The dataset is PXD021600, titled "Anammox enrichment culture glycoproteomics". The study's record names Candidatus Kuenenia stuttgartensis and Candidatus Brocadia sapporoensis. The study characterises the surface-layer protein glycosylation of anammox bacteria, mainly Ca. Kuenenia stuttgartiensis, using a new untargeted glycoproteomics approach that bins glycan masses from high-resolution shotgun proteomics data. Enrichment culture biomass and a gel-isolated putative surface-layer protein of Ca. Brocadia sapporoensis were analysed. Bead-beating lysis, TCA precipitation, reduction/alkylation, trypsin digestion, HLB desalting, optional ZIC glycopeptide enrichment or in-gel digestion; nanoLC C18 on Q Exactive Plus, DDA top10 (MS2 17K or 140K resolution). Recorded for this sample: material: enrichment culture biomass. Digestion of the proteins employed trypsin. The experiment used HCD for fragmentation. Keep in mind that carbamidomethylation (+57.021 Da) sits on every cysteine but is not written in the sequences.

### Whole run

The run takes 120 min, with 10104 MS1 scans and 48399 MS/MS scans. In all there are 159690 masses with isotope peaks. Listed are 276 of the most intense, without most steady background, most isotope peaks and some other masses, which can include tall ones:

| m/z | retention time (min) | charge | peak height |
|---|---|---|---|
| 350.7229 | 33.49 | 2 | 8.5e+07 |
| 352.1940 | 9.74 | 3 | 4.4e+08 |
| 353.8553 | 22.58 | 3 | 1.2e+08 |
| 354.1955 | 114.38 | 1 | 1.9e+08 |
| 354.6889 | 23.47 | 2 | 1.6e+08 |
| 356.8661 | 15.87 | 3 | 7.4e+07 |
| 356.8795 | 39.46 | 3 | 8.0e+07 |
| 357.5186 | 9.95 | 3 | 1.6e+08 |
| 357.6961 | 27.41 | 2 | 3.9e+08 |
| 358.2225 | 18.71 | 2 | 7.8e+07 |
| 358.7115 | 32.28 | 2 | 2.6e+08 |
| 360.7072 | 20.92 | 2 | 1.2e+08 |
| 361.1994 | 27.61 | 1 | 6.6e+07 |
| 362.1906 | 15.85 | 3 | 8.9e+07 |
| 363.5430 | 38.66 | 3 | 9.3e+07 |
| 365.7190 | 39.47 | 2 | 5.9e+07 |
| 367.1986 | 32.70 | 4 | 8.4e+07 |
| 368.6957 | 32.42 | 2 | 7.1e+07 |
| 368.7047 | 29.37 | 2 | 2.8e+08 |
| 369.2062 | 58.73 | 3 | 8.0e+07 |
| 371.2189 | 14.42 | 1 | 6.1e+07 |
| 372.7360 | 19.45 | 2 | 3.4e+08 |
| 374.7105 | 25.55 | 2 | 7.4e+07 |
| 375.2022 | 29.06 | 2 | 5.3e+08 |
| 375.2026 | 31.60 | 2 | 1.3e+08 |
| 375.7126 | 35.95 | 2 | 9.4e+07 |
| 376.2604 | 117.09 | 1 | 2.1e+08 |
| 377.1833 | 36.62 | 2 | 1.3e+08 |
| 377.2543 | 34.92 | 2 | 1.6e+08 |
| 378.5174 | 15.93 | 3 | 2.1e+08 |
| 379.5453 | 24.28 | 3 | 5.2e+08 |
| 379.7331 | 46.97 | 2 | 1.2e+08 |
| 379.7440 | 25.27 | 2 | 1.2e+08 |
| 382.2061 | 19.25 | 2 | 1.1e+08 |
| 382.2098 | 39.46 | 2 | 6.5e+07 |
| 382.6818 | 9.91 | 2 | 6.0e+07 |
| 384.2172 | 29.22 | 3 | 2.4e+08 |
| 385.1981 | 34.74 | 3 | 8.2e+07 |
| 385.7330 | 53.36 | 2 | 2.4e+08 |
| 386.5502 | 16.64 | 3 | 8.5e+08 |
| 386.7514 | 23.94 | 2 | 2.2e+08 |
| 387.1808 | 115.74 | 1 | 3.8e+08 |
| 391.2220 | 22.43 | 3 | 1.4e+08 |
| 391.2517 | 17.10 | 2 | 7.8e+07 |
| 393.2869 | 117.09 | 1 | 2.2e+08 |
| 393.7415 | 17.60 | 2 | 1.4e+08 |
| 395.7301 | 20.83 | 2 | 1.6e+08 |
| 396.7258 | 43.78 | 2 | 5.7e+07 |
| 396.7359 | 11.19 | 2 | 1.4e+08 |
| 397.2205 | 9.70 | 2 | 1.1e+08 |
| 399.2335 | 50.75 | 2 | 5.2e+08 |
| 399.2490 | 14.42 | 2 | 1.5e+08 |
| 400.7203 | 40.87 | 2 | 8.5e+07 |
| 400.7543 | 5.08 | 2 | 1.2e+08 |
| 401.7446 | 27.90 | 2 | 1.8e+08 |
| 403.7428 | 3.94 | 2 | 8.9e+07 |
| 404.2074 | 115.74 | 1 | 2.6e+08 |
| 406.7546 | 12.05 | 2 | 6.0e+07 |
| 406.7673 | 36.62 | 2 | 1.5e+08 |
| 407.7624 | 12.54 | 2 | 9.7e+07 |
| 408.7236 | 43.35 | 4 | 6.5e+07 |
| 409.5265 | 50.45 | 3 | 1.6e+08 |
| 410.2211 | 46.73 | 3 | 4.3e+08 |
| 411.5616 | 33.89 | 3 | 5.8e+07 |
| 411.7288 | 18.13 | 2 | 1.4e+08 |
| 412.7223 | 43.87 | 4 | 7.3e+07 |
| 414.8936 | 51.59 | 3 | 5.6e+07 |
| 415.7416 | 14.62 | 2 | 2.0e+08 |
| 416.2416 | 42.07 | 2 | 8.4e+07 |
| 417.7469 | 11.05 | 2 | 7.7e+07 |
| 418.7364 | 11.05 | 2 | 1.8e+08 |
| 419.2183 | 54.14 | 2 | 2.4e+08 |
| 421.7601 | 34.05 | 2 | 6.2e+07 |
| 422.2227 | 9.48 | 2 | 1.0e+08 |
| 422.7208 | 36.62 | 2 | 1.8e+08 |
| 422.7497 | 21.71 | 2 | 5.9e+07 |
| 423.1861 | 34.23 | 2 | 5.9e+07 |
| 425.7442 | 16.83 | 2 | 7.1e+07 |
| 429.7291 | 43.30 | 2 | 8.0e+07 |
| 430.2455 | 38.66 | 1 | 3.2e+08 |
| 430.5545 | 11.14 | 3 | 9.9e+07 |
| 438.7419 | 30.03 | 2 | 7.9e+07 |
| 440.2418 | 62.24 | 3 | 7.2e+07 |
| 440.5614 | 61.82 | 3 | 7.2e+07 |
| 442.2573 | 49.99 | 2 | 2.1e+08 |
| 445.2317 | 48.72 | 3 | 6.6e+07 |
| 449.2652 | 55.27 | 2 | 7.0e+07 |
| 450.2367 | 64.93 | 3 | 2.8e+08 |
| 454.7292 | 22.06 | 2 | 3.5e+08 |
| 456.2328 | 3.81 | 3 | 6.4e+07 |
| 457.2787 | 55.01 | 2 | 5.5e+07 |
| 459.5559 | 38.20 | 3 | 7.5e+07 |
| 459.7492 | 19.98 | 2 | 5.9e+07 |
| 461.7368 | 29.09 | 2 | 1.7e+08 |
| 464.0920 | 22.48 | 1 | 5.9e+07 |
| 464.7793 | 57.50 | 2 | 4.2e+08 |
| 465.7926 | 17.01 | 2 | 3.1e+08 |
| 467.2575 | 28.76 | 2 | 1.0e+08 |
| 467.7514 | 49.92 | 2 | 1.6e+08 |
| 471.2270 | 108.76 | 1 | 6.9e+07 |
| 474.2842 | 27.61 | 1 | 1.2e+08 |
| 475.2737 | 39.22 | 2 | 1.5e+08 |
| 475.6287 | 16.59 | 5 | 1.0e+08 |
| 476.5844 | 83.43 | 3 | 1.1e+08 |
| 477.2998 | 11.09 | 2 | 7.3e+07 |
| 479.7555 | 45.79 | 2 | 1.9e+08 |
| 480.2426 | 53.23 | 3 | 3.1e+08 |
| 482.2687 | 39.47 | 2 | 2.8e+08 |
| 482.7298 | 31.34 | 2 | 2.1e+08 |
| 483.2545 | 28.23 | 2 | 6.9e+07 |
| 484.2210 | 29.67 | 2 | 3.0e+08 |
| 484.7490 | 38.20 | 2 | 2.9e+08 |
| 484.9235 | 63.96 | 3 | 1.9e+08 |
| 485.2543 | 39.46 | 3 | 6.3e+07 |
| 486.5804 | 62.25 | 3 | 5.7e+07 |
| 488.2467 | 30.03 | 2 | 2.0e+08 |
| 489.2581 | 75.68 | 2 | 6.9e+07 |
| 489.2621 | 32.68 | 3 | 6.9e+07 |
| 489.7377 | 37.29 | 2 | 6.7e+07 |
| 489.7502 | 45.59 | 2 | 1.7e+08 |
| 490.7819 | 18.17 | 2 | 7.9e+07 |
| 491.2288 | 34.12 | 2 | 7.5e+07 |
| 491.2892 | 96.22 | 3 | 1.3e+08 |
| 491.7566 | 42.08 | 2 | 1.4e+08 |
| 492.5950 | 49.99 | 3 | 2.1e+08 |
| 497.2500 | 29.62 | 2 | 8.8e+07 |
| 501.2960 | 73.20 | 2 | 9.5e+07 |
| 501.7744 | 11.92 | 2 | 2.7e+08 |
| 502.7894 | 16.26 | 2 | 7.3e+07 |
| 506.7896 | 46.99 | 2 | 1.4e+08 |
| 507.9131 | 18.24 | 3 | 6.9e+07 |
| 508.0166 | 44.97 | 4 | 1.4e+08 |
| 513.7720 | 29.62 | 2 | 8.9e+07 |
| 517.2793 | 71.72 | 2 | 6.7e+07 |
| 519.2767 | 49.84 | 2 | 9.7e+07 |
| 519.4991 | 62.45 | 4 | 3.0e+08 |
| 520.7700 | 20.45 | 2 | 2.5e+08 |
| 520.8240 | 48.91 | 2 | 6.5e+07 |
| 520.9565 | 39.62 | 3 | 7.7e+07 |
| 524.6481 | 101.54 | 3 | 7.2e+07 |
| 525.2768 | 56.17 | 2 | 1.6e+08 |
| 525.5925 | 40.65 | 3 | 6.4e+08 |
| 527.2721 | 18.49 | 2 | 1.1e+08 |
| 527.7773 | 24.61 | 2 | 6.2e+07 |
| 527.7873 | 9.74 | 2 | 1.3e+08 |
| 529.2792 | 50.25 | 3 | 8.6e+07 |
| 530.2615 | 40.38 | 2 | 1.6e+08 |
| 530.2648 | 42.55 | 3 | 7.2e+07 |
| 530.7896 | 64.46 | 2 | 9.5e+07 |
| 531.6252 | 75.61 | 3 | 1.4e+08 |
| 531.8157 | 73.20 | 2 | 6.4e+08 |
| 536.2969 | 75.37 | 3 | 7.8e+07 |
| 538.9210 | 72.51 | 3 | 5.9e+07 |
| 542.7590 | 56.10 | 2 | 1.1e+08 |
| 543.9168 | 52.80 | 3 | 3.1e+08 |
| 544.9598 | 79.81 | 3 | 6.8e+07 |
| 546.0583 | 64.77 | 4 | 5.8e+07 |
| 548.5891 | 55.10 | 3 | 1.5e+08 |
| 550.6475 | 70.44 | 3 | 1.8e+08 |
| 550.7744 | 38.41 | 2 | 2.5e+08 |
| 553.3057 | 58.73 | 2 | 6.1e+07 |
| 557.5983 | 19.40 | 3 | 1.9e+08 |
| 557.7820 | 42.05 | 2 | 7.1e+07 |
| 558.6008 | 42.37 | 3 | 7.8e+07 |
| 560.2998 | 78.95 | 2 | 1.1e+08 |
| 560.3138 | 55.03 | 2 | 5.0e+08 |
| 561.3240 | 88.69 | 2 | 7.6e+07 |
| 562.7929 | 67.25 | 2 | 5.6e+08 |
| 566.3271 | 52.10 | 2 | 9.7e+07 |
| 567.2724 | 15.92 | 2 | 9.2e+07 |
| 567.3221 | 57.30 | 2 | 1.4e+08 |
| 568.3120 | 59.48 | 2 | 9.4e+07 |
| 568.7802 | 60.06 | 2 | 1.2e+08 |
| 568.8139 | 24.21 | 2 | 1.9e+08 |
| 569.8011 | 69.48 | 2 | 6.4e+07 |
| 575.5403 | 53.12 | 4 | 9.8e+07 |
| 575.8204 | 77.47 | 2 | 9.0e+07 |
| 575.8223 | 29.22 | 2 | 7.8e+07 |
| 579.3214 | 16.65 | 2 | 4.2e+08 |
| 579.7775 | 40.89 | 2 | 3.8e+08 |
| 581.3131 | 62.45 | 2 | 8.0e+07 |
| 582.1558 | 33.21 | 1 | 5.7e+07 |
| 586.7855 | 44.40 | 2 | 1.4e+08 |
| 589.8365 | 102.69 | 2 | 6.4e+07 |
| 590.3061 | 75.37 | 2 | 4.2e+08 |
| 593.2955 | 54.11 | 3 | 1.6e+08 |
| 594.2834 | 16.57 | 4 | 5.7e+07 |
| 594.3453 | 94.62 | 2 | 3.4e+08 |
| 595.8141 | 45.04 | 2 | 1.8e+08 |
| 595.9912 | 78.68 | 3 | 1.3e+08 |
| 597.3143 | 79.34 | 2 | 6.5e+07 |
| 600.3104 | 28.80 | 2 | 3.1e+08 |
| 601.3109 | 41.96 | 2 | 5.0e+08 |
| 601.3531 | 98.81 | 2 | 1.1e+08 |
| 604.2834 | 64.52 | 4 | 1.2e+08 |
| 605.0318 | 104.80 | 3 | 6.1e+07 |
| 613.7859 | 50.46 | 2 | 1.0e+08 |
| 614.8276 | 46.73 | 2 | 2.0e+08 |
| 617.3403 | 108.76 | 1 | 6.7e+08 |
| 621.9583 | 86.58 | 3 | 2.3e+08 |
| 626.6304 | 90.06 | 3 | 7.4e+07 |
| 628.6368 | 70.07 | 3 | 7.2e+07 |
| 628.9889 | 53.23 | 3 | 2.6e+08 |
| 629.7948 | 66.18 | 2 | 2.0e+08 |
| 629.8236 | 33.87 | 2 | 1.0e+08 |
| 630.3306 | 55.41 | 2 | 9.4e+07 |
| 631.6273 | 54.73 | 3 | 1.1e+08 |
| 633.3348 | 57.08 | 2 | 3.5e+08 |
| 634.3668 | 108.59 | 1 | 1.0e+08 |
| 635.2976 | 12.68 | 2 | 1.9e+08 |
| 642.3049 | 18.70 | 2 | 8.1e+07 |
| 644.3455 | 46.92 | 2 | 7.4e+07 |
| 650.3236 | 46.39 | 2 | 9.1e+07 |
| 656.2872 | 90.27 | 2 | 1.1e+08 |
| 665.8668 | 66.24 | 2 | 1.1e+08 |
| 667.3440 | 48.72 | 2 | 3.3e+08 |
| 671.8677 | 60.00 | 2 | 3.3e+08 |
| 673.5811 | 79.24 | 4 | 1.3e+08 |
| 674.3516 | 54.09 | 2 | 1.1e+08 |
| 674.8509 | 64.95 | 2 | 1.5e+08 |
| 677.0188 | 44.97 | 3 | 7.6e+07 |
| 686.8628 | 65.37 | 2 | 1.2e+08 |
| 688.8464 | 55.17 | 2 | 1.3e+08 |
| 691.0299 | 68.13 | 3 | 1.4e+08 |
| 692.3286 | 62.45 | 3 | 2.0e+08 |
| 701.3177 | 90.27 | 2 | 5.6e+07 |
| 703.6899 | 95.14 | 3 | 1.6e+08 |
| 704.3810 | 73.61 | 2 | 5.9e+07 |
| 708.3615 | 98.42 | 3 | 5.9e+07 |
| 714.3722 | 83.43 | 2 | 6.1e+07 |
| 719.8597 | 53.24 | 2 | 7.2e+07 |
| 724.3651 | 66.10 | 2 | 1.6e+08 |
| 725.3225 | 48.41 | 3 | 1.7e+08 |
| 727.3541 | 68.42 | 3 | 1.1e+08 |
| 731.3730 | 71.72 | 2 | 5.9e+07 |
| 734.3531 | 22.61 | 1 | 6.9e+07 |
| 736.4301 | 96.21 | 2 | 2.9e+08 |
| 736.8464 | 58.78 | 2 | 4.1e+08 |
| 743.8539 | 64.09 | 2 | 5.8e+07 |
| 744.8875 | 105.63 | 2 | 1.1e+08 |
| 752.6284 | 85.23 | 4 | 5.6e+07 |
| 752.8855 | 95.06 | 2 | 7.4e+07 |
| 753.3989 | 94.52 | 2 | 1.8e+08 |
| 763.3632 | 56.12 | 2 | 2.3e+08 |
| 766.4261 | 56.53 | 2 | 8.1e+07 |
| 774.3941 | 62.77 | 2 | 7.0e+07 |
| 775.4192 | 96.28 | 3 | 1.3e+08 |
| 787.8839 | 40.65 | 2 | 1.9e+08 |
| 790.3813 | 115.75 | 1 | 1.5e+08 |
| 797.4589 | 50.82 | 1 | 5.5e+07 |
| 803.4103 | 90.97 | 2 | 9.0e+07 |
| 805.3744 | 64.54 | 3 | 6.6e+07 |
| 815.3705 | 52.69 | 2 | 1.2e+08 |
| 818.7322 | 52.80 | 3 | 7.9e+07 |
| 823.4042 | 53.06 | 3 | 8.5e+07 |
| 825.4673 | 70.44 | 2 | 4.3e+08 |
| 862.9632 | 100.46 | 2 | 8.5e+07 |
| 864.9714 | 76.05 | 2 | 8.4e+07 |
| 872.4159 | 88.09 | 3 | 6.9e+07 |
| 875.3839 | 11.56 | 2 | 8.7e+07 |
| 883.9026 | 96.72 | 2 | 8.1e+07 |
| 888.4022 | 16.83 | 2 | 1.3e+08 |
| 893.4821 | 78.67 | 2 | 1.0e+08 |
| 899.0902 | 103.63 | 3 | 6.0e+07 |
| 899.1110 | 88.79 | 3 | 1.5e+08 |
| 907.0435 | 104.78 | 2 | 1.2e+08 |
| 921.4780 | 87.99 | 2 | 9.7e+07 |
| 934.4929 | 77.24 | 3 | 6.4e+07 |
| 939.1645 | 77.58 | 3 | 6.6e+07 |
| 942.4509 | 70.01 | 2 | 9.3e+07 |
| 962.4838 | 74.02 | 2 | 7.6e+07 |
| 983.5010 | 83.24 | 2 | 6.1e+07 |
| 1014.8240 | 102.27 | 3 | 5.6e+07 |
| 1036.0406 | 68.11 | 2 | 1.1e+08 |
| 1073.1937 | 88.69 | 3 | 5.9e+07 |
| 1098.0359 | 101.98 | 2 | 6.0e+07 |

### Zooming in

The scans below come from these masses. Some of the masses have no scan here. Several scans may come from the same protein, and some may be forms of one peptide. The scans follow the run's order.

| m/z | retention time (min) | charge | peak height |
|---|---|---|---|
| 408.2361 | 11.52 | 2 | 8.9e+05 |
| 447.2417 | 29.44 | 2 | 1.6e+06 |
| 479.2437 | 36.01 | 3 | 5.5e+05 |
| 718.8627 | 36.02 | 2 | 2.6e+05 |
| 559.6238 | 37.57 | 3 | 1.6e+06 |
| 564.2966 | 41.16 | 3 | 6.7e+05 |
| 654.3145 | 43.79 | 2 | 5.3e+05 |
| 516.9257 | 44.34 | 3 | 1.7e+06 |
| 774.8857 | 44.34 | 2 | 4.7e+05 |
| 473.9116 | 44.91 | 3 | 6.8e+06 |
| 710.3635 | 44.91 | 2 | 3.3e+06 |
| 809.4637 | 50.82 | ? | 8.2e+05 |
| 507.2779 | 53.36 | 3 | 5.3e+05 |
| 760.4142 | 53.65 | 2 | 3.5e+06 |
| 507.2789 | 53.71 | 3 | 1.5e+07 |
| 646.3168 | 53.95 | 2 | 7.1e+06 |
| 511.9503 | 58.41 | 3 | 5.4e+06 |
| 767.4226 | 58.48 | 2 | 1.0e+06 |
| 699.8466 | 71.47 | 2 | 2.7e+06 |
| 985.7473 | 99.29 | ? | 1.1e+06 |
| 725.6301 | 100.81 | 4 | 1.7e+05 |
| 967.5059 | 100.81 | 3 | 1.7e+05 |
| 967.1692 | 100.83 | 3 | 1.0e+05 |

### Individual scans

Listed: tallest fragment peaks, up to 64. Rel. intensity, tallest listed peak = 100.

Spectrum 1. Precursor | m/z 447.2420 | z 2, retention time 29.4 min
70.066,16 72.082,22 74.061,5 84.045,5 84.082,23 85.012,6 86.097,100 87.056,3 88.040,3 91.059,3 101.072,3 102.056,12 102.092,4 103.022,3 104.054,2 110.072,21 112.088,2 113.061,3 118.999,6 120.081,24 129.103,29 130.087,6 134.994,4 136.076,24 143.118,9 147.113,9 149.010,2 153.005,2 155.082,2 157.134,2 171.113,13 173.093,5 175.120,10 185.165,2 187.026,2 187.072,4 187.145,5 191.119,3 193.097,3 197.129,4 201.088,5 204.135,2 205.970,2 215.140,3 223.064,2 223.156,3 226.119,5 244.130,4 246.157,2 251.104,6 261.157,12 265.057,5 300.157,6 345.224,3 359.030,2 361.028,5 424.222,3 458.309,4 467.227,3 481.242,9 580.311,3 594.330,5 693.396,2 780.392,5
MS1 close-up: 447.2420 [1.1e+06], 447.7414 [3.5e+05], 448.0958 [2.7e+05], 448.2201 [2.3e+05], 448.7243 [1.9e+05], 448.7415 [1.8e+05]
Peak identities:
86.097,imm L/I
129.103,y1-H2O
136.076,imm Y
84.082,imm K-NH3
171.113,b2
102.056,imm E
261.157,y2
481.242,y4
147.113,y1
143.118,a2
300.157,b3
130.087,y1-NH3
84.045,imm E-H2O
780.392,y7
594.330,y5
244.130,y2-NH3
187.072,int(GE)
87.056,imm N
424.222,y3
Peptide: LGELGYNK
Match probability: 0.99
From: Flagellar assembly factor FliW (fliW, Q1Q2S4, Kuenenia stuttgartiensis)

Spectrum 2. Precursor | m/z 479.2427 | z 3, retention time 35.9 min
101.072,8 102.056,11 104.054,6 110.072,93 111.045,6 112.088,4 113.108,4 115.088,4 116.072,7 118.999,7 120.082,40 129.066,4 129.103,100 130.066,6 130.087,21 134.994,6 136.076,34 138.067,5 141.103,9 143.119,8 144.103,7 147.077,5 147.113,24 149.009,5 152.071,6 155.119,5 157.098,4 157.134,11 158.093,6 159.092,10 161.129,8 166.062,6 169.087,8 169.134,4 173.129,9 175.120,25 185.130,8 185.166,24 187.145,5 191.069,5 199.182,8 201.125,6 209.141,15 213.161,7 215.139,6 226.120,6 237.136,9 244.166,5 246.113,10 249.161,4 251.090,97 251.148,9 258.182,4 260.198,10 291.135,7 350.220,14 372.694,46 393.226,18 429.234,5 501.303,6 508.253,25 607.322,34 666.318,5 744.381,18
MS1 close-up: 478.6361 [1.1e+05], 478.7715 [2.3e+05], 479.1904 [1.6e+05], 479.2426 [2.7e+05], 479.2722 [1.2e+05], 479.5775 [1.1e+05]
Peak identities:
129.103,y1-H2O
147.113,y1
130.087,y1-NH3
102.056,imm E
104.054,imm M
Peptide: KIDDVSALEM[Oxidation]GNK
Match probability: 0.60
From: Flagellar assembly factor FliW (fliW, Q1Q2S4, Kuenenia stuttgartiensis), if the peptide is right

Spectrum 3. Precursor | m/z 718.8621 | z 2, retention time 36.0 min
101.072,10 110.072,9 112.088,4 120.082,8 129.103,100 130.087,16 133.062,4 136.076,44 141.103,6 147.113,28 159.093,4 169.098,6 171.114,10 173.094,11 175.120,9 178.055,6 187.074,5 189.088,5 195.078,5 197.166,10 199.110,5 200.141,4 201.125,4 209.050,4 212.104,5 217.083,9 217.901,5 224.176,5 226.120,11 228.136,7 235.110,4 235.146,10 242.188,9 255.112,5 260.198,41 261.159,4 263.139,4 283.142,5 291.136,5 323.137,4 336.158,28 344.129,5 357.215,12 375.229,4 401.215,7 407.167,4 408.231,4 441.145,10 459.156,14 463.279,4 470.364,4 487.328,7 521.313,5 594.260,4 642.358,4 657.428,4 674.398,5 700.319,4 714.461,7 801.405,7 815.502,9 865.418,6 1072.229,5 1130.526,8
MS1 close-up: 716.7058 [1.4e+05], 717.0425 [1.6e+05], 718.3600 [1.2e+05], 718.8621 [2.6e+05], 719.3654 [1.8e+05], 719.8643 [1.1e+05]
Peak identities:
129.103,y1-H2O
147.113,y1
130.087,y1-NH3
357.215,b3
242.188,b2
401.215,y4-CH4SO
865.418,y8
224.176,b2-H2O
261.159,y2
594.260,y5
Peptide: KIDDVSALEM[Oxidation]GNK selected as M+1
Match probability: 0.85
From: Flagellar assembly factor FliW (fliW, Q1Q2S4, Kuenenia stuttgartiensis)

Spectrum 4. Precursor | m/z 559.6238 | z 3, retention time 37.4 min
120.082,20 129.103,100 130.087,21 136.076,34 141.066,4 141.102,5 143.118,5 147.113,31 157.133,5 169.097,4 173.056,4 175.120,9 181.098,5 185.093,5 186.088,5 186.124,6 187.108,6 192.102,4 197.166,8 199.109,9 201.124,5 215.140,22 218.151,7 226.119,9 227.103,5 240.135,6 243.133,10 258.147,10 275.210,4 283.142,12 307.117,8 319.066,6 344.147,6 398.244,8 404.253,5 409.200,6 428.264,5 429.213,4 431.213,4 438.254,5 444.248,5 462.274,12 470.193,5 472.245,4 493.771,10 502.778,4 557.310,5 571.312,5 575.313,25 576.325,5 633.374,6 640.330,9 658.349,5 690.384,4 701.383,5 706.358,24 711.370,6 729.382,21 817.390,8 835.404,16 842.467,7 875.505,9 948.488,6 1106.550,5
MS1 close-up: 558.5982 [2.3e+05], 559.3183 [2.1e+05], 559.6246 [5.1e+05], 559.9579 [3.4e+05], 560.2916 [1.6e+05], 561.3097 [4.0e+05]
Peak identities:
129.103,y1-H2O
147.113,y1
575.313,y5
706.358,y6
729.382,b7
130.087,y1-NH3
835.404,y7
258.147,y2-H2O
640.330,b6-H2O
817.390,y7-H2O
842.467,b8
711.370,b7-H2O
344.147,int(IDD)
948.488,y8
409.200,y7-H2O++
658.349,b6
1106.550,y10
404.253,y3
557.310,y5-H2O
571.312,b5
701.383,a7
444.248,a4
429.213,int(GNKE)
472.245,b4
431.213,int(MGNK)
Peptide: KIDDVSALEMGNKEK
Match probability: 0.99
From: Flagellar assembly factor FliW (fliW, Q1Q2S4, Kuenenia stuttgartiensis)

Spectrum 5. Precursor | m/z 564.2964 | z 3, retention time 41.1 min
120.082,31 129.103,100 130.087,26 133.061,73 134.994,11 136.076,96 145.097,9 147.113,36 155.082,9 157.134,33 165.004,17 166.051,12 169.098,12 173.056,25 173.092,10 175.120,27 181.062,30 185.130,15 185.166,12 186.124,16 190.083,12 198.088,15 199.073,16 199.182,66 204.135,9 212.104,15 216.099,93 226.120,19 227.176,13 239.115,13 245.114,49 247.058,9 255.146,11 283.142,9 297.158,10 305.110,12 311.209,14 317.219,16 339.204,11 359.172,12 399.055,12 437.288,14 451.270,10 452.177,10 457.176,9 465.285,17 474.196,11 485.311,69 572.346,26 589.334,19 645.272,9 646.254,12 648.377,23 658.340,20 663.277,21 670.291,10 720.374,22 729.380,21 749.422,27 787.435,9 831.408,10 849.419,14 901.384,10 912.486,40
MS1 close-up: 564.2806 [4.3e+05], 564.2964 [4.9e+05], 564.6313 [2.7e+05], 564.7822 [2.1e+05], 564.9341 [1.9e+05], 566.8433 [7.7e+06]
Peak identities:
129.103,y1-H2O
147.113,y1
130.087,y1-NH3
720.374,y6
729.380,b7
658.340,b6
589.334,y5
849.419,y7
339.204,b3-H2O
831.408,y7-H2O
Peptide: KIDDVSALEMGNKE[Methyl]K
Match probability: 0.25
Could also be: KIDDVSALEMGNK[Methyl]EK - 0.10
Same sequence; the site is what is uncertain.
From: Flagellar assembly factor FliW (fliW, Q1Q2S4, Kuenenia stuttgartiensis), if the peptide is right

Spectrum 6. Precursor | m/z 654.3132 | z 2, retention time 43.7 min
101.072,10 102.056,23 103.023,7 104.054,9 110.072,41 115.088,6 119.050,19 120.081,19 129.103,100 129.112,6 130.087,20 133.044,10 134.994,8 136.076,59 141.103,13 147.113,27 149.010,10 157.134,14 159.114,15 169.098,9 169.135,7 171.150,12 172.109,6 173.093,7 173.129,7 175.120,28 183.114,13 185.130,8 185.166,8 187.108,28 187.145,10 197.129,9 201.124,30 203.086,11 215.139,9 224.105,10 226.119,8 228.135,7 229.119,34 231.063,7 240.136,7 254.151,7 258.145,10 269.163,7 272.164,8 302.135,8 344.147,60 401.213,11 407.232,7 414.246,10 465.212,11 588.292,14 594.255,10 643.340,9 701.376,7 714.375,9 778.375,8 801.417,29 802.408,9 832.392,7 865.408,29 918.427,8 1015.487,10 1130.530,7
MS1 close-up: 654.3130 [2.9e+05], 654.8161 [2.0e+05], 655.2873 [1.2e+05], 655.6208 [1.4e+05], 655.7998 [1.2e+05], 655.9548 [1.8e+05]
Peak identities:
129.103,y1-H2O
344.147,b3
229.119,b2
201.124,a2
865.408,y8
147.113,y1
102.056,imm E
130.087,y1-NH3
465.212,y4
401.213,y4-CH4SO
594.255,y5
258.145,int(VSA)
643.340,y6-CH4SO
714.375,b7
104.054,imm M
302.135,int(DVS)
778.375,y7
240.136,int(VSA-H2O)
1130.530,y11-CH4SO
Peptide: IDDVSALEM[Oxidation]GNK
Match probability: 0.99
From: Flagellar assembly factor FliW (fliW, Q1Q2S4, Kuenenia stuttgartiensis)

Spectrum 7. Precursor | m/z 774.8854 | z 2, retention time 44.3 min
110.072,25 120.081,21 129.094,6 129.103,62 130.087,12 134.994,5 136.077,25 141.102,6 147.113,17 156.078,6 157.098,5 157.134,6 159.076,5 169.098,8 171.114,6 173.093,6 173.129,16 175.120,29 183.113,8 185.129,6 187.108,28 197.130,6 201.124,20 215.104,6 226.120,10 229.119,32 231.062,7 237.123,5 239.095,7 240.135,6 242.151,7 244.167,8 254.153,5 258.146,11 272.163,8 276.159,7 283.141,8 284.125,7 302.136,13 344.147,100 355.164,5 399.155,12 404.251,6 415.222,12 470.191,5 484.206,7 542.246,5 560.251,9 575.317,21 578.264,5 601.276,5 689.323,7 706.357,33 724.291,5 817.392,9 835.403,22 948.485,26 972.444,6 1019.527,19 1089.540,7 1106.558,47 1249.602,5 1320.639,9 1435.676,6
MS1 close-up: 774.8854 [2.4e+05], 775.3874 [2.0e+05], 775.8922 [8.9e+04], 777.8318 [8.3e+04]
Against scan 4, this peptide measures about 128.09 Da lighter. Shared peaks include scan 4's y1, y3, y5, y6, y7, y8 and y10. Shifted by that mass: scan 4's b4 to 344.147 (b3 here).
Peak identities:
344.147,b3
129.103,y1-H2O
1106.558,y10
706.357,y6
229.119,b2
187.108,int(VS)
948.485,y8
835.403,y7
575.317,y5
201.124,a2
1019.527,y9
147.113,y1
302.136,int(DVS)
130.087,y1-NH3
258.146,y2-H2O
817.392,y7-H2O
1320.639,y12
169.098,int(VS-H2O)
272.163,int(SAL)
276.159,y2
284.125,int(DVS-H2O)
231.062,int(DD)
157.134,int(AL-CO)
185.129,int(AL)
404.251,y3
1435.676,y13
215.104,int(DV)
159.076,int(SA)
254.153,int(SAL-H2O)
Peptide: IDDVSALEMGNKEK
Match probability: 0.99
From: Flagellar assembly factor FliW (fliW, Q1Q2S4, Kuenenia stuttgartiensis)

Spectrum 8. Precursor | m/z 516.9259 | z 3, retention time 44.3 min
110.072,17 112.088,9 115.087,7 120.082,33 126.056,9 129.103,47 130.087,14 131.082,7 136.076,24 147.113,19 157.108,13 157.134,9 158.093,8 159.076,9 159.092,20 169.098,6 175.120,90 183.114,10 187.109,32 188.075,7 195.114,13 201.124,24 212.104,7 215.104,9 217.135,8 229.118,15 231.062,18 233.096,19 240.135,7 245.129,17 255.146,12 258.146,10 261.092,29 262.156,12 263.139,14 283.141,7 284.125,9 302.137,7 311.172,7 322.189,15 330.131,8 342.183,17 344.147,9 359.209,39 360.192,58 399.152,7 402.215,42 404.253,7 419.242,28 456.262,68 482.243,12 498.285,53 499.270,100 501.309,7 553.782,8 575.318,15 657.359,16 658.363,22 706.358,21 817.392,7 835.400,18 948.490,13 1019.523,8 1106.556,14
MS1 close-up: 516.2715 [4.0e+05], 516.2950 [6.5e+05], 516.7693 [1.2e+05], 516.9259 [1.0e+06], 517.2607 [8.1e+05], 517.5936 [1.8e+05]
Same neutral mass as scan 7, at another charge and at about the same time. Shared peaks include scan 7's y1, y3, y5, y6, y7, y8, y9 and y10.
Peak identities:
129.103,y1-H2O
201.124,a2
706.358,y6
147.113,y1
835.400,y7
575.318,y5
229.118,b2
1106.556,y10
130.087,y1-NH3
948.490,y8
258.146,y2-H2O
344.147,b3
1019.523,y9
553.782,y10++
817.392,y7-H2O
404.253,y3
Peptide: IDDVSALEMGNKEK
Match probability: 0.99
From: Flagellar assembly factor FliW (fliW, Q1Q2S4, Kuenenia stuttgartiensis)

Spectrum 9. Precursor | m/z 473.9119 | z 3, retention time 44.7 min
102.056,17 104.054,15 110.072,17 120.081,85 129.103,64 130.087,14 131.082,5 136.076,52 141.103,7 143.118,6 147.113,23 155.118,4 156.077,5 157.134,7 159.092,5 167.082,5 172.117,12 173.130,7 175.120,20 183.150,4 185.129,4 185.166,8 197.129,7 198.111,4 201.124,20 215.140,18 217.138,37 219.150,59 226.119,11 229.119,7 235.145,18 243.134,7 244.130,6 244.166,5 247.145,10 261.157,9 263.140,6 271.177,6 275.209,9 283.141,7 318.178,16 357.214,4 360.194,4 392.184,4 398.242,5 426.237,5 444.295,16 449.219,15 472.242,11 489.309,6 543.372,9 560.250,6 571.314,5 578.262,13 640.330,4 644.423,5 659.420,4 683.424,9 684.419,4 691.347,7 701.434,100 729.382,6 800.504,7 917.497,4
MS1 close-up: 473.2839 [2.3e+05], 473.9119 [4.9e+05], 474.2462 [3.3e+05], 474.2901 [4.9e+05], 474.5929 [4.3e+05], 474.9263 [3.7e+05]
Compared with scan 4, the neutral mass is about 257.14 Da lighter. Shared peaks include that scan's b4, b5, b7 and y1. Shifted by that mass: that scan's y5 to 318.178 (y3 here), y6 to 449.219 (y4 here), y7 to 578.262 (y5 here), y8 to 691.347 (y6 here).
Peak identities:
129.103,y1-H2O
147.113,y1
102.056,imm E
318.178,y3
104.054,imm M
449.219,y4
130.087,y1-NH3
578.262,y5
472.242,b4
261.157,y2
691.347,y6
244.130,y2-NH3
560.250,y5-H2O
729.382,b7
131.082,y2++
571.314,b5
640.330,b6-H2O
357.214,b3
Peptide: KIDDVSALEMGNK
Match probability: 0.99
From: Flagellar assembly factor FliW (fliW, Q1Q2S4, Kuenenia stuttgartiensis)

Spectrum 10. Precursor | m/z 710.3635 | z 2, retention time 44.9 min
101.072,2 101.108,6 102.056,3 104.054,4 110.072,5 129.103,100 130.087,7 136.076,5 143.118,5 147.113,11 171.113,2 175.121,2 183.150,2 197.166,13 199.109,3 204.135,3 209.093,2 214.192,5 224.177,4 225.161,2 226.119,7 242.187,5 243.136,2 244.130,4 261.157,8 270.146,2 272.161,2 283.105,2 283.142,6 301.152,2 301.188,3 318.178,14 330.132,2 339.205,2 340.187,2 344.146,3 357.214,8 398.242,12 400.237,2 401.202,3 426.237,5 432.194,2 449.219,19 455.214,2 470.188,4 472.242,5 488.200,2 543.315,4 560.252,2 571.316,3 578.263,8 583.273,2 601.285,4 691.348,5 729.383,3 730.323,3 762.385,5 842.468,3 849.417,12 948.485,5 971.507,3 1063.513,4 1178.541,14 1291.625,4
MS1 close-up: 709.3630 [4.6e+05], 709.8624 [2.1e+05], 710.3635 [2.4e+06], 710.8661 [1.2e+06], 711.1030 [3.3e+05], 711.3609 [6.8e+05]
Same neutral mass as scan 9, at another charge and at about the same time. The peaks in common include that scan's b5, b7, y1, y2, y3, y4, y5 and y6.
Peak identities:
129.103,y1-H2O
449.219,y4
1178.541,y11
318.178,y3
849.417,y8
147.113,y1
578.263,y5
261.157,y2
357.214,b3
130.087,y1-NH3
101.108,a1
214.192,a2
472.242,b4
242.187,b2
948.485,y9
691.348,y6
762.385,y7
1291.625,y12
224.177,b2-H2O
1063.513,y10
244.130,y2-NH3
543.315,a5
104.054,imm M
401.202,int(SALE)
971.507,b9
842.468,b8
344.146,int(IDD)
729.383,b7
102.056,imm E
571.316,b5
560.252,y5-H2O
272.161,int(SAL)
243.136,int(LE)
301.152,y3-NH3
225.161,b2-NH3
432.194,y4-NH3
330.132,int(DDV)
455.214,b4-NH3
339.205,b3-H2O
340.187,b3-NH3
Peptide: KIDDVSALEMGNK
Match probability: 0.99
From: Flagellar assembly factor FliW (fliW, Q1Q2S4, Kuenenia stuttgartiensis)

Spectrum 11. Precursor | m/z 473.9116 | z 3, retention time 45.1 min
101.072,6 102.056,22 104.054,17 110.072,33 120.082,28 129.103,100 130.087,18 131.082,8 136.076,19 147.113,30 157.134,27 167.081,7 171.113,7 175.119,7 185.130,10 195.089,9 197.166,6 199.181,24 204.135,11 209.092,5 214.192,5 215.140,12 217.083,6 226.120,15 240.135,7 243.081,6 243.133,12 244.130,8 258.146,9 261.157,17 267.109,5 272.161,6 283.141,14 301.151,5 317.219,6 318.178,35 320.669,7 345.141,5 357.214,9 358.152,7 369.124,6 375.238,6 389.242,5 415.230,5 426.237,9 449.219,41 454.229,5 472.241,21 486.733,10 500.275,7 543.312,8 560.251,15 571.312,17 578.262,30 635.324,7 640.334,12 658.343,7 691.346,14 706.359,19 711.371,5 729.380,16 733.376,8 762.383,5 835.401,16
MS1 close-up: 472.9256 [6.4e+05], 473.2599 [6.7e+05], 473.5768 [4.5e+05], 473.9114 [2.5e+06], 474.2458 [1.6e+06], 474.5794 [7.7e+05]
The same neutral mass as scan 10, in a different charge state and at about the same time. The peaks in common include scan 10's b7, y1, y2, y3, y4, y5, y6 and y7.
Peak identities:
129.103,y1-H2O
449.219,y4
318.178,y3
578.262,y5
147.113,y1
102.056,imm E
472.241,b4
130.087,y1-NH3
104.054,imm M
261.157,y2
571.312,b5
729.380,b7
560.251,y5-H2O
691.346,y6
640.334,b6-H2O
357.214,b3
258.146,int(VSA)
543.312,a5
131.082,y2++
244.130,y2-NH3
320.669,b6-H2O++
658.343,b6
240.135,int(VSA-H2O)
272.161,int(SAL)
454.229,b4-H2O
762.383,y7
301.151,y3-NH3
711.371,b7-H2O
214.192,a2
Peptide: KIDDVSALEMGNK
Match probability: 0.99
From: Flagellar assembly factor FliW (fliW, Q1Q2S4, Kuenenia stuttgartiensis)

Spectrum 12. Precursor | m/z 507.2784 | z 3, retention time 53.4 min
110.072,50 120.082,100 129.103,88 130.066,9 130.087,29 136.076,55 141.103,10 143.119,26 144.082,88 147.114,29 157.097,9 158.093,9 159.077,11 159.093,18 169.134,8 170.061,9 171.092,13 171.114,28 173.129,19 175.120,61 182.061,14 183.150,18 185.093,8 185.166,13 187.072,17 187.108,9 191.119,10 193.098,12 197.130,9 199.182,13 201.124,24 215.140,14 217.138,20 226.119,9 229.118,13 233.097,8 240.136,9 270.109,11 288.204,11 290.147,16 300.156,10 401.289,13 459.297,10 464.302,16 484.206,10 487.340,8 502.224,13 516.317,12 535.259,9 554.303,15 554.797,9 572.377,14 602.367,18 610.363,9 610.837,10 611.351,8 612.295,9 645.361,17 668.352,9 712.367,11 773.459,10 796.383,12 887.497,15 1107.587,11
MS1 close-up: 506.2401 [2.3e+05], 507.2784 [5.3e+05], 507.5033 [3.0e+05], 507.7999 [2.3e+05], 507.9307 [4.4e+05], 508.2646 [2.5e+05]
Against scan 1, this peptide measures about 626.34 Da heavier. Recurring here: that scan's b2 and b3. Moved by the same mass: that scan's y1 to 773.459 (y6 here), y2 to 887.497 (y7 here), y4 to 1107.587 (y9 here).
Peak identities:
175.120,y1
136.076,imm Y
171.114,b2
143.119,a2
645.361,y5
887.497,y7
401.289,y3
516.317,y4
1107.587,y9
288.204,y2
300.156,b3
773.459,y6
610.837,y10++
158.093,y1-NH3
Peptide: LGELGYNKEDIIR
Match probability: 0.99
From: Flagellar assembly factor FliW (fliW, Q1Q2S4, Kuenenia stuttgartiensis)

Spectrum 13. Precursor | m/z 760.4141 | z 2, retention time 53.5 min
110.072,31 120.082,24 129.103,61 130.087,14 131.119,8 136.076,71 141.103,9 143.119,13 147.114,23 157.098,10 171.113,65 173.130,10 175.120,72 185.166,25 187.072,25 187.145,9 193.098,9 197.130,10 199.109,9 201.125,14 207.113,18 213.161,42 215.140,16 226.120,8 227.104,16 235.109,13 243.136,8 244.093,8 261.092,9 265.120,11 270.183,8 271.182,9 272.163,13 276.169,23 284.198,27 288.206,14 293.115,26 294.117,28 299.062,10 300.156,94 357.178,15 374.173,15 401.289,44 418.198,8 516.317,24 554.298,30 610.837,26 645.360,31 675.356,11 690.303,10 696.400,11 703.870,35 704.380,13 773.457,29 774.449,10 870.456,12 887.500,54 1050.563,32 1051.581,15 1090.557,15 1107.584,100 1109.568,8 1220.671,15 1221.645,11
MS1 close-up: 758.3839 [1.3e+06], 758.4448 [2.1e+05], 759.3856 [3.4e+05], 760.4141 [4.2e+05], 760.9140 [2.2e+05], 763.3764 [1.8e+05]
Same neutral mass as scan 12, at another charge and at about the same time. The peaks in common include that scan's y2, y3, y4, y5, y6, y7, y9 and y10++.
Peak identities:
1107.584,y9
300.156,b3
175.120,y1
136.076,imm Y
171.113,b2
887.500,y7
401.289,y3
703.870,y12++
1050.563,y8
645.360,y5
554.298,y9++
773.457,y6
610.837,y10++
187.072,int(GE)
516.317,y4
215.140,int(EL-CO)
357.178,int(GELG)
1090.557,y9-NH3
1220.671,y10
288.206,y2
143.119,a2
272.163,a3
675.356,y11++
243.136,int(EL)
Peptide: LGELGYNKEDIIR
Match probability: 0.99
From: Flagellar assembly factor FliW (fliW, Q1Q2S4, Kuenenia stuttgartiensis)

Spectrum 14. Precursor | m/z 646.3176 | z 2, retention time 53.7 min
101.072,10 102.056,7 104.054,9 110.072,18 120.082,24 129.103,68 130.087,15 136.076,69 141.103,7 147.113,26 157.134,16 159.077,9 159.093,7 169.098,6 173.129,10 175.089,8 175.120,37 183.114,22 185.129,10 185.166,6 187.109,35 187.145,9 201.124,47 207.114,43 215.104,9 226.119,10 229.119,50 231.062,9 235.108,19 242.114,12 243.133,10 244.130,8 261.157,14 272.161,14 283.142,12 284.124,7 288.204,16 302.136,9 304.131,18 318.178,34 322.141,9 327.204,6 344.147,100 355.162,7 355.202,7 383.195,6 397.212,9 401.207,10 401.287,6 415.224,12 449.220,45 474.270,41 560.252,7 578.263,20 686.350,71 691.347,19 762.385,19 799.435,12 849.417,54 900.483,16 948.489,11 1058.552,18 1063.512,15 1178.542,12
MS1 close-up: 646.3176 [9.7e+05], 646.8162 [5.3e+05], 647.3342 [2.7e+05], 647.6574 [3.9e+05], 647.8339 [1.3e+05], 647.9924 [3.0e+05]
Against scan 6, the neutral mass is about 15.99 Da lighter. The peaks in common include scan 6's b2, b3 and y1. Shifted by that mass: scan 6's y4 to 449.220, y5 to 578.263, y7 to 762.385, y8 to 849.417.
Peak identities:
344.147,b3
129.103,y1-H2O
849.417,y8
229.119,b2
201.124,a2
449.220,y4
318.178,y3
147.113,y1
578.263,y5
691.347,y6
762.385,y7
130.087,y1-NH3
1063.512,y10
272.161,int(SAL)
261.157,y2
1178.542,y11
948.489,y9
401.207,int(SALE)
104.054,imm M
302.136,int(DVS)
244.130,y2-NH3
102.056,imm E
560.252,y5-H2O
284.124,int(DVS-H2O)
Peptide: IDDVSALEMGNK
Match probability: 0.99
From: Flagellar assembly factor FliW (fliW, Q1Q2S4, Kuenenia stuttgartiensis)

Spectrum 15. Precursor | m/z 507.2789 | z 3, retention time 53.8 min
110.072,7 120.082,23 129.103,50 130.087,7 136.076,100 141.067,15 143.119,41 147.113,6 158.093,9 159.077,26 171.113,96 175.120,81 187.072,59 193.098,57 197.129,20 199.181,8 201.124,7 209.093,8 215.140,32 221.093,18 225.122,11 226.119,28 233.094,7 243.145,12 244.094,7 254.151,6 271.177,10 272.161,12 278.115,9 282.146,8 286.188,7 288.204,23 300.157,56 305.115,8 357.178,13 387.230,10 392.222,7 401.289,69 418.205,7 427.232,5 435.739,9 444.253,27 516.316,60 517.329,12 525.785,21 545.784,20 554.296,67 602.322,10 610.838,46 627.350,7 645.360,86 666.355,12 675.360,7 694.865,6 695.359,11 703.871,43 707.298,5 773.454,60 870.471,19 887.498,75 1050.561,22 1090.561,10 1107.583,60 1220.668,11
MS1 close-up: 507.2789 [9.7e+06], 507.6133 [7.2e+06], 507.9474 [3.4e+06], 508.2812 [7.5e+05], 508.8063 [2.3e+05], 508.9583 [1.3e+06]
The same neutral mass as scan 13, at another charge and at about the same time. Shared peaks include scan 13's y7, y8, y9, y9++, y10, y10++, y11++ and y12++.
Peak identities:
136.076,imm Y
171.113,b2
645.360,y5
175.120,y1
887.498,y7
401.289,y3
554.296,y9++
1107.583,y9
773.454,y6
516.316,y4
187.072,int(GE)
193.098,int(GY-CO)
300.157,b3
610.838,y10++
703.871,y12++
143.119,a2
444.253,y7++
159.077,int(GE-CO)
288.204,y2
1050.561,y8
525.785,y8++
545.784,y9-NH3++
870.471,y7-NH3
221.093,int(GY)
357.178,int(GELG)
666.355,y11-H2O++
243.145,int(NK)
272.161,a3
695.359,y12-NH3++
1220.668,y10
387.230,y6++
602.322,y10-NH3++
271.177,y2-NH3
1090.561,y9-NH3
435.739,y7-NH3++
278.115,int(YN)
158.093,y1-NH3
282.146,b3-H2O
627.350,y5-H2O
675.360,y11++
694.865,y12-H2O++
Peptide: LGELGYNKEDIIR
Match probability: 0.99
From: Flagellar assembly factor FliW (fliW, Q1Q2S4, Kuenenia stuttgartiensis)

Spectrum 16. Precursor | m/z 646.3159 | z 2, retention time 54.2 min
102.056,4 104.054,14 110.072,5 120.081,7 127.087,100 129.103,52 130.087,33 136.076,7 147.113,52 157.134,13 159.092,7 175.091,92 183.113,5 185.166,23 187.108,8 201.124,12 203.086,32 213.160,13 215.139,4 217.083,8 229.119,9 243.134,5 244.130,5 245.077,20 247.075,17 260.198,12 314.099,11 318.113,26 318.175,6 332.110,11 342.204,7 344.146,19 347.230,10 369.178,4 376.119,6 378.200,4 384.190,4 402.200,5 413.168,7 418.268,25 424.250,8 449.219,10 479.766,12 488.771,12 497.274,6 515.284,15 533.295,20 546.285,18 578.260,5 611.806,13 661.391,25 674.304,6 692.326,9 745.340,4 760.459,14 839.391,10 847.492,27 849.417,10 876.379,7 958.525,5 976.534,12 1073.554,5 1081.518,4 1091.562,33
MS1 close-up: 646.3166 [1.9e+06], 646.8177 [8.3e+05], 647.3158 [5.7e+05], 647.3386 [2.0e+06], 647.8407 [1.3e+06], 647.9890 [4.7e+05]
The same precursor as scan 14 and at about the same time. Shared peaks include scan 14's b2, b3, y1, y3, y4, y5 and y8.
Peak identities:
147.113,y1
129.103,y1-H2O
130.087,y1-NH3
344.146,b3
104.054,imm M
201.124,a2
449.219,y4
849.417,y8
229.119,b2
318.175,y3
578.260,y5
244.130,y2-NH3
102.056,imm E
Peptide: IDDVSALEMGNK
Match probability: 0.99
From: Flagellar assembly factor FliW (fliW, Q1Q2S4, Kuenenia stuttgartiensis)

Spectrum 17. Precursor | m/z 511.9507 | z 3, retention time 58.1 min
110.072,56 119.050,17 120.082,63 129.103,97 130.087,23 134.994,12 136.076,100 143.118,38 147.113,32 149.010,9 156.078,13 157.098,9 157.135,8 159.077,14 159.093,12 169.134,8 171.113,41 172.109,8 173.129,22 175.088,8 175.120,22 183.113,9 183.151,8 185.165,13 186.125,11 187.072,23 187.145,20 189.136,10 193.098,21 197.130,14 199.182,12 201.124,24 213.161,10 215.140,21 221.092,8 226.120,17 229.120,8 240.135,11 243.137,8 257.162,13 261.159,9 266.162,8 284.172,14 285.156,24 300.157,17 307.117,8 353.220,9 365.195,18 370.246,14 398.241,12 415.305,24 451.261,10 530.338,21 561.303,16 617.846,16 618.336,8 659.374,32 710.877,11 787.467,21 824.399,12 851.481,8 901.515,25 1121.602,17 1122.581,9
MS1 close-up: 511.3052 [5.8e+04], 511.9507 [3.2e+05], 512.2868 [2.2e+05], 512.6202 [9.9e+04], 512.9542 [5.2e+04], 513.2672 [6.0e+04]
Relative to scan 15, the neutral mass is about 14.02 Da heavier. Shared peaks include scan 15's b2 and b3. Moved by the same mass: that scan's y1 to 189.136, y3 to 415.305, y4 to 530.338, y5 to 659.374, y6 to 787.467.
Peak identities:
136.076,imm Y
171.113,b2
143.118,a2
659.374,y5
901.515,y7
415.305,y3
787.467,y6
530.338,y4
1121.602,y9
300.157,b3
561.303,y9++
617.846,y10++
710.877,y12++
451.261,y7++
189.136,y1
172.109,y1-NH3
Peptide: LGELGYNKEDIIR[Methyl]
Match probability: 0.85
From: Flagellar assembly factor FliW (fliW, Q1Q2S4, Kuenenia stuttgartiensis)

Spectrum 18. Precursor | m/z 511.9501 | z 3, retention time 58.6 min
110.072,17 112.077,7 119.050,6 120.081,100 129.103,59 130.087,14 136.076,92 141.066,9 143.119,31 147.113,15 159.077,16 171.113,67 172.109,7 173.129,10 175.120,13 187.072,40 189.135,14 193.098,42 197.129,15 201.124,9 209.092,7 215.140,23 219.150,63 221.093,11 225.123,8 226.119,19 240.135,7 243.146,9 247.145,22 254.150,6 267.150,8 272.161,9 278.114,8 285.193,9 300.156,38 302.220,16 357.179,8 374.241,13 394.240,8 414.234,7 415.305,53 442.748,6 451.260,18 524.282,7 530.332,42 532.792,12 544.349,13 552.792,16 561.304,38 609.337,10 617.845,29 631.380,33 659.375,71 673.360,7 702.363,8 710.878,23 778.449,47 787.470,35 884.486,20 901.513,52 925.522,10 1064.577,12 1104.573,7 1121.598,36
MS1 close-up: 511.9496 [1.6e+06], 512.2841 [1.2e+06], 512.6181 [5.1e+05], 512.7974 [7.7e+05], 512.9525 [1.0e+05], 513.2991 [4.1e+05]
Same precursor as scan 17 and at about the same time. Recurring here: that scan's y5, y6, y7, y7++, y9, y9++, y10++ and y12++.
Peak identities:
136.076,imm Y
659.375,y5
171.113,b2
415.305,y3
901.513,y7
193.098,int(GY-CO)
530.332,y4
187.072,int(GE)
561.304,y9++
300.156,b3
1121.598,y9
787.470,y6
143.119,a2
617.845,y10++
710.878,y12++
884.486,y7-NH3
451.260,y7++
552.792,y9-NH3++
159.077,int(GE-CO)
302.220,y2
189.135,y1
532.792,y8++
1064.577,y8
221.093,int(GY)
609.337,y10-NH3++
243.146,int(NK)
285.193,y2-NH3
272.161,a3
278.114,int(YN)
357.179,int(GELG)
394.240,y6++
702.363,y12-NH3++
673.360,b12++
172.109,y1-NH3
1104.573,y9-NH3
524.282,y8-NH3++
442.748,y7-NH3++
Peptide: LGELGYNKEDIIR[Methyl]
Match probability: 0.90
From: Flagellar assembly factor FliW (fliW, Q1Q2S4, Kuenenia stuttgartiensis)

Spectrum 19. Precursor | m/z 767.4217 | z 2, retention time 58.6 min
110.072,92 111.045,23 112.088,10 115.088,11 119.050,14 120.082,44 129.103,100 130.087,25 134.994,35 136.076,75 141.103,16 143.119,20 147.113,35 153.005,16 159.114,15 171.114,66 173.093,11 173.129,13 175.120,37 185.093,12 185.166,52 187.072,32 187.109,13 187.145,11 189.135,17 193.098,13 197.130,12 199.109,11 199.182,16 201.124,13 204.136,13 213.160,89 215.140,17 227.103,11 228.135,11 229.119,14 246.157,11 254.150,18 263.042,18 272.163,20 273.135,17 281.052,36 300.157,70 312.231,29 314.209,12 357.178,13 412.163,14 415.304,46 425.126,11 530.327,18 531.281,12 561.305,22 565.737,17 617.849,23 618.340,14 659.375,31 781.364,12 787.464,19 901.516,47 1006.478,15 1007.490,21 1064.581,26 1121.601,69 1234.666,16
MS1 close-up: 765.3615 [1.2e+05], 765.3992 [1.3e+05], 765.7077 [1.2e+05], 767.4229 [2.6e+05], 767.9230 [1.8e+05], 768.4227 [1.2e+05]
Same neutral mass as scan 18, in a different charge state and at about the same time. Recurring here: scan 18's y4, y5, y6, y7, y8, y9, y9++ and y10++.
Peak identities:
136.076,imm Y
300.157,b3
1121.601,y9
171.114,b2
901.516,y7
415.304,y3
659.375,y5
1064.581,y8
617.849,y10++
561.305,y9++
272.163,a3
143.119,a2
787.464,y6
530.327,y4
189.135,y1
357.178,int(GELG)
Peptide: LGELGYNKEDIIR[Methyl]
Match probability: 0.75
Could also be: LGELGYNKED[Methyl]IIR - 0.05
Same sequence; the site is what is uncertain.
From: Flagellar assembly factor FliW (fliW, Q1Q2S4, Kuenenia stuttgartiensis), if the peptide is right

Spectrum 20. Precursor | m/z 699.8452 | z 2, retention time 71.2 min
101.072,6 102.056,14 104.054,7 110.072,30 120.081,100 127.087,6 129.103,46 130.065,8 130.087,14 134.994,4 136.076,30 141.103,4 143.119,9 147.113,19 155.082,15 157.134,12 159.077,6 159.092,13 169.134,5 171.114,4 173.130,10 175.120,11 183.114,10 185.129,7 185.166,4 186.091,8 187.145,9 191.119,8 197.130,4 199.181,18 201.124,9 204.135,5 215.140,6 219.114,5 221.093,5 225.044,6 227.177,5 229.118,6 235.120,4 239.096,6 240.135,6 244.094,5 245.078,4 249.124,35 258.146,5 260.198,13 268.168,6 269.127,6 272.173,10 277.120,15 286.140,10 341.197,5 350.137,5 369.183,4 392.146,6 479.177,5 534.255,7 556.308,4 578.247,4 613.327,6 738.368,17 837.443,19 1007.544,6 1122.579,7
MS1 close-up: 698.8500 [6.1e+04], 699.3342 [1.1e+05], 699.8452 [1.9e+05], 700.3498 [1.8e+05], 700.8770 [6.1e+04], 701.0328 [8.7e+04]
Peak identities:
120.081,imm F
129.103,y1-H2O
249.124,a2
136.076,imm Y
147.113,y1
837.443,y7
738.368,y6
277.120,b2
130.087,y1-NH3
102.056,imm E
260.198,y2
286.140,int(DGI)
1122.579,y10
392.146,b3
1007.544,y9
350.137,int(GYE)
479.177,int(GYEE)
Peptide: FEDGIVGYEELK
Match probability: 0.99
From: Flagellar assembly factor FliW (fliW, Q1Q2S4, Kuenenia stuttgartiensis)

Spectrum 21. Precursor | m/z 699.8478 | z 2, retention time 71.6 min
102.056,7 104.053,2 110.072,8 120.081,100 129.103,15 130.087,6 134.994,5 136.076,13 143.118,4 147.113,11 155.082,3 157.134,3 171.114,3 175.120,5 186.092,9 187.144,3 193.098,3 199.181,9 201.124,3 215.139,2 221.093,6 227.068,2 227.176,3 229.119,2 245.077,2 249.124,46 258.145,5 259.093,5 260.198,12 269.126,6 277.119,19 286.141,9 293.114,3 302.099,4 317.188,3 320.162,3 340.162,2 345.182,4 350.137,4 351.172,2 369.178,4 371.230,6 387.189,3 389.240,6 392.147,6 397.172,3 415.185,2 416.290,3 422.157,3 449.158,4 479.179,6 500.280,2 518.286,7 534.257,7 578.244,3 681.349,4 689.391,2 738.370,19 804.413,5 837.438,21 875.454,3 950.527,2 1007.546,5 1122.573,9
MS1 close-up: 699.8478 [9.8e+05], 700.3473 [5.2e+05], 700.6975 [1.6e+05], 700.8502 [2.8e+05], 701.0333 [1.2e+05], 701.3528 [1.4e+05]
Same precursor as scan 20 and at about the same time. Recurring here: scan 20's b2, b3, y1, y2, y6, y7, y9 and y10.
Peak identities:
120.081,imm F
249.124,a2
837.438,y7
277.119,b2
738.370,y6
129.103,y1-H2O
136.076,imm Y
260.198,y2
147.113,y1
1122.573,y10
286.141,int(DGI)
102.056,imm E
518.286,y4
479.179,int(GYEE)
130.087,y1-NH3
371.230,y3-H2O
221.093,int(GY)
392.147,b3
389.240,y3
259.093,int(EE)
1007.546,y9
350.137,int(GYE)
302.099,int(EDG)
143.118,int(GI-CO)
681.349,y5
422.157,int(YEE)
193.098,int(GY-CO)
171.114,int(GI)
293.114,int(YE)
320.162,int(VGY)
415.185,int(EDGI)
245.077,int(ED)
227.068,int(ED-H2O)
950.527,y8
Peptide: FEDGIVGYEELK
Match probability: 0.99
From: Flagellar assembly factor FliW (fliW, Q1Q2S4, Kuenenia stuttgartiensis)

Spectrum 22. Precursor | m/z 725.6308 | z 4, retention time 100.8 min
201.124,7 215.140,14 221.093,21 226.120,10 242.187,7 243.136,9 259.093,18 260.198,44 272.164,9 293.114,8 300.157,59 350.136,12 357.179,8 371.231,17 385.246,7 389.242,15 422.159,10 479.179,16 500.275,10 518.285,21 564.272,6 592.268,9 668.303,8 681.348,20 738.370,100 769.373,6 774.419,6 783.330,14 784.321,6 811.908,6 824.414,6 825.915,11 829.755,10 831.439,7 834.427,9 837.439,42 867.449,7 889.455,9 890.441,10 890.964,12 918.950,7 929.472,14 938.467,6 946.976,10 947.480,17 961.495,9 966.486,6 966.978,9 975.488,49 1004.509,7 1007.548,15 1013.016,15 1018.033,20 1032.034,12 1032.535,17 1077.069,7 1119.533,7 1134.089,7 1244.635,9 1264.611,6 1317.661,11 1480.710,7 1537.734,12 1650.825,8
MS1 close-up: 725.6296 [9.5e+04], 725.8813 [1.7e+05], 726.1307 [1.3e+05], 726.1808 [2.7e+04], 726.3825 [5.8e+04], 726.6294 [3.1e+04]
Compared with scan 15, this peptide measures about 1379.68 Da heavier. Shared peaks include that scan's b3. Moved by the same mass, divided by the ion's charge: that scan's y6++ to 1077.069 (y18++ here), y7++ to 1134.089 (y19++ here).
Peak identities:
738.370,y6
300.157,b3
975.488,b17++
260.198,y2
837.439,y7
518.285,y4
221.093,int(GY)
681.348,y5
259.093,int(EE)
371.231,y3-H2O
1032.535,b18++ isotope
947.480,b16++ isotope
479.179,int(GYEE)
1007.548,y9
389.242,y3
1013.016,y17++
215.140,int(EL-CO)
929.472,y24+++
1032.034,b18++
350.136,int(GYE)
500.275,y4-H2O
946.976,b16++
422.159,int(YEE)
829.755,y21+++
243.136,int(EL)
889.455,b15++
272.164,a3
966.978,b17-NH3++
357.179,int(GELG)
293.114,int(YE)
1134.089,y19++
867.449,y22+++
242.187,y2-H2O
1119.533,b10
1004.509,b9
1077.069,y18++
966.486,b17-H2O++
938.467,b16-NH3++
Peptide: LGELGYNKEDIIRFEDGIVGYEELK
Match probability: 0.90
From: Flagellar assembly factor FliW (fliW, Q1Q2S4, Kuenenia stuttgartiensis)

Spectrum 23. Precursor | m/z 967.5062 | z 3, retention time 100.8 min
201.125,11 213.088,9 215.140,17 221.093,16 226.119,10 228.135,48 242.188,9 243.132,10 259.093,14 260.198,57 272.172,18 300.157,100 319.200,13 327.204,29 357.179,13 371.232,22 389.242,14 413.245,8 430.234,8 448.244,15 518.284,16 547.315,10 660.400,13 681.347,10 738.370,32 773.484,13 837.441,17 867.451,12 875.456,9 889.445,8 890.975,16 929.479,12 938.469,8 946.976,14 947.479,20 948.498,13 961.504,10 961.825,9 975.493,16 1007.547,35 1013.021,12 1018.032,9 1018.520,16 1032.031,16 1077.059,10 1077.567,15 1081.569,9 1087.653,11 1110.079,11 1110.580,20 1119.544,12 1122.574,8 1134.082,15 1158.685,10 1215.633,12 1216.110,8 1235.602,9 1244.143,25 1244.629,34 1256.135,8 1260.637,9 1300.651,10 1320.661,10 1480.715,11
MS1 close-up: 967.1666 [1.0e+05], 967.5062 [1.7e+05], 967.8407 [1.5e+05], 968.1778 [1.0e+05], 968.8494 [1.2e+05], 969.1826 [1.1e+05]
Peak identities:
300.157,b3
260.198,y2
1007.547,y9
738.370,y6
327.204,int(GIVG)
1244.143,y21++
371.232,y3-H2O
947.479,b16++ isotope
1110.580,b20++ isotope
837.441,y7
890.975,y15++
1032.031,b18++
518.284,y4
975.493,b17++
221.093,int(GY)
1134.082,y19++
1077.567,y18++ isotope
259.093,int(EE)
389.242,y3
946.976,b16++
948.498,y16++
357.179,int(GELG)
1215.633,y20++
1013.021,y17++
1119.544,b10
867.451,y22+++
929.479,y24+++
1110.079,b20++
1300.651,y22++
1077.059,y18++
961.504,precursor-NH3+++
681.347,y5
1320.661,b23++
1081.569,b19++
242.188,y2-H2O
1235.602,y21-NH3++
875.456,b8
413.245,b4
1122.574,y10
938.469,b16-NH3++
1256.135,b22++
Peptide: LGELGYNKEDIIRFEDGIVGYEELK selected as M+1
Match probability: 0.99
From: Flagellar assembly factor FliW (fliW, Q1Q2S4, Kuenenia stuttgartiensis)

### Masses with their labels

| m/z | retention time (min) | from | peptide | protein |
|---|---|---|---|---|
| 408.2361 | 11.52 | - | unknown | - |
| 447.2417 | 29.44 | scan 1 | LGELGYNK | fliW |
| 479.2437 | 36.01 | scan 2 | KIDDVSALEM[Oxidation]GNK (uncertain) | fliW, if the peptide is right |
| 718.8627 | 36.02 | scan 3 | KIDDVSALEM[Oxidation]GNK selected as M+1 | fliW |
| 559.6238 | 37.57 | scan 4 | KIDDVSALEMGNKEK | fliW |
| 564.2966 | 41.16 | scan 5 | KIDDVSALEMGNKE[Methyl]K (only a guess) | fliW, if the peptide is right |
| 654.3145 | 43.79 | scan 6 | IDDVSALEM[Oxidation]GNK | fliW |
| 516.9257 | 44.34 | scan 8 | IDDVSALEMGNKEK | fliW |
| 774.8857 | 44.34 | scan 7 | IDDVSALEMGNKEK | fliW |
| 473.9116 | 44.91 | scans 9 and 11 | KIDDVSALEMGNK | fliW |
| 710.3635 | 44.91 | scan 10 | KIDDVSALEMGNK | fliW |
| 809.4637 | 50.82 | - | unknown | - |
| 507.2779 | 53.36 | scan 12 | LGELGYNKEDIIR | fliW |
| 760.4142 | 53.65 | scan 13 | LGELGYNKEDIIR | fliW |
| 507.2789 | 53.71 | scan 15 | LGELGYNKEDIIR | fliW |
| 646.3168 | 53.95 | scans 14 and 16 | IDDVSALEMGNK | fliW |
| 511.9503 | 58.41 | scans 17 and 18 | LGELGYNKEDIIR[Methyl] | fliW |
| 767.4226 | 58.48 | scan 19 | LGELGYNKEDIIR[Methyl] (uncertain) | fliW, if the peptide is right |
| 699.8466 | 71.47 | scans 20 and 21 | FEDGIVGYEELK | fliW |
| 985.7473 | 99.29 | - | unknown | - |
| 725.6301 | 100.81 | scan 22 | LGELGYNKEDIIRFEDGIVGYEELK | fliW |
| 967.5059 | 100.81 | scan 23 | LGELGYNKEDIIRFEDGIVGYEELK selected as M+1 | fliW |
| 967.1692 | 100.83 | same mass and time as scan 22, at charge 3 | LGELGYNKEDIIRFEDGIVGYEELK | fliW |

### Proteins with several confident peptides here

- Scans 1, 3, 4, 6, 7, 8, 9, 10, 11, 12, 13, 14, 15, 16, 17, 18, 20, 21, 22 and 23: 8 peptides of Flagellar assembly factor FliW (fliW, Q1Q2S4, Kuenenia stuttgartiensis). These scans cover residues 14-38 and 81-95 of its 149 residues. Scans 2, 5 and 19 may belong here too.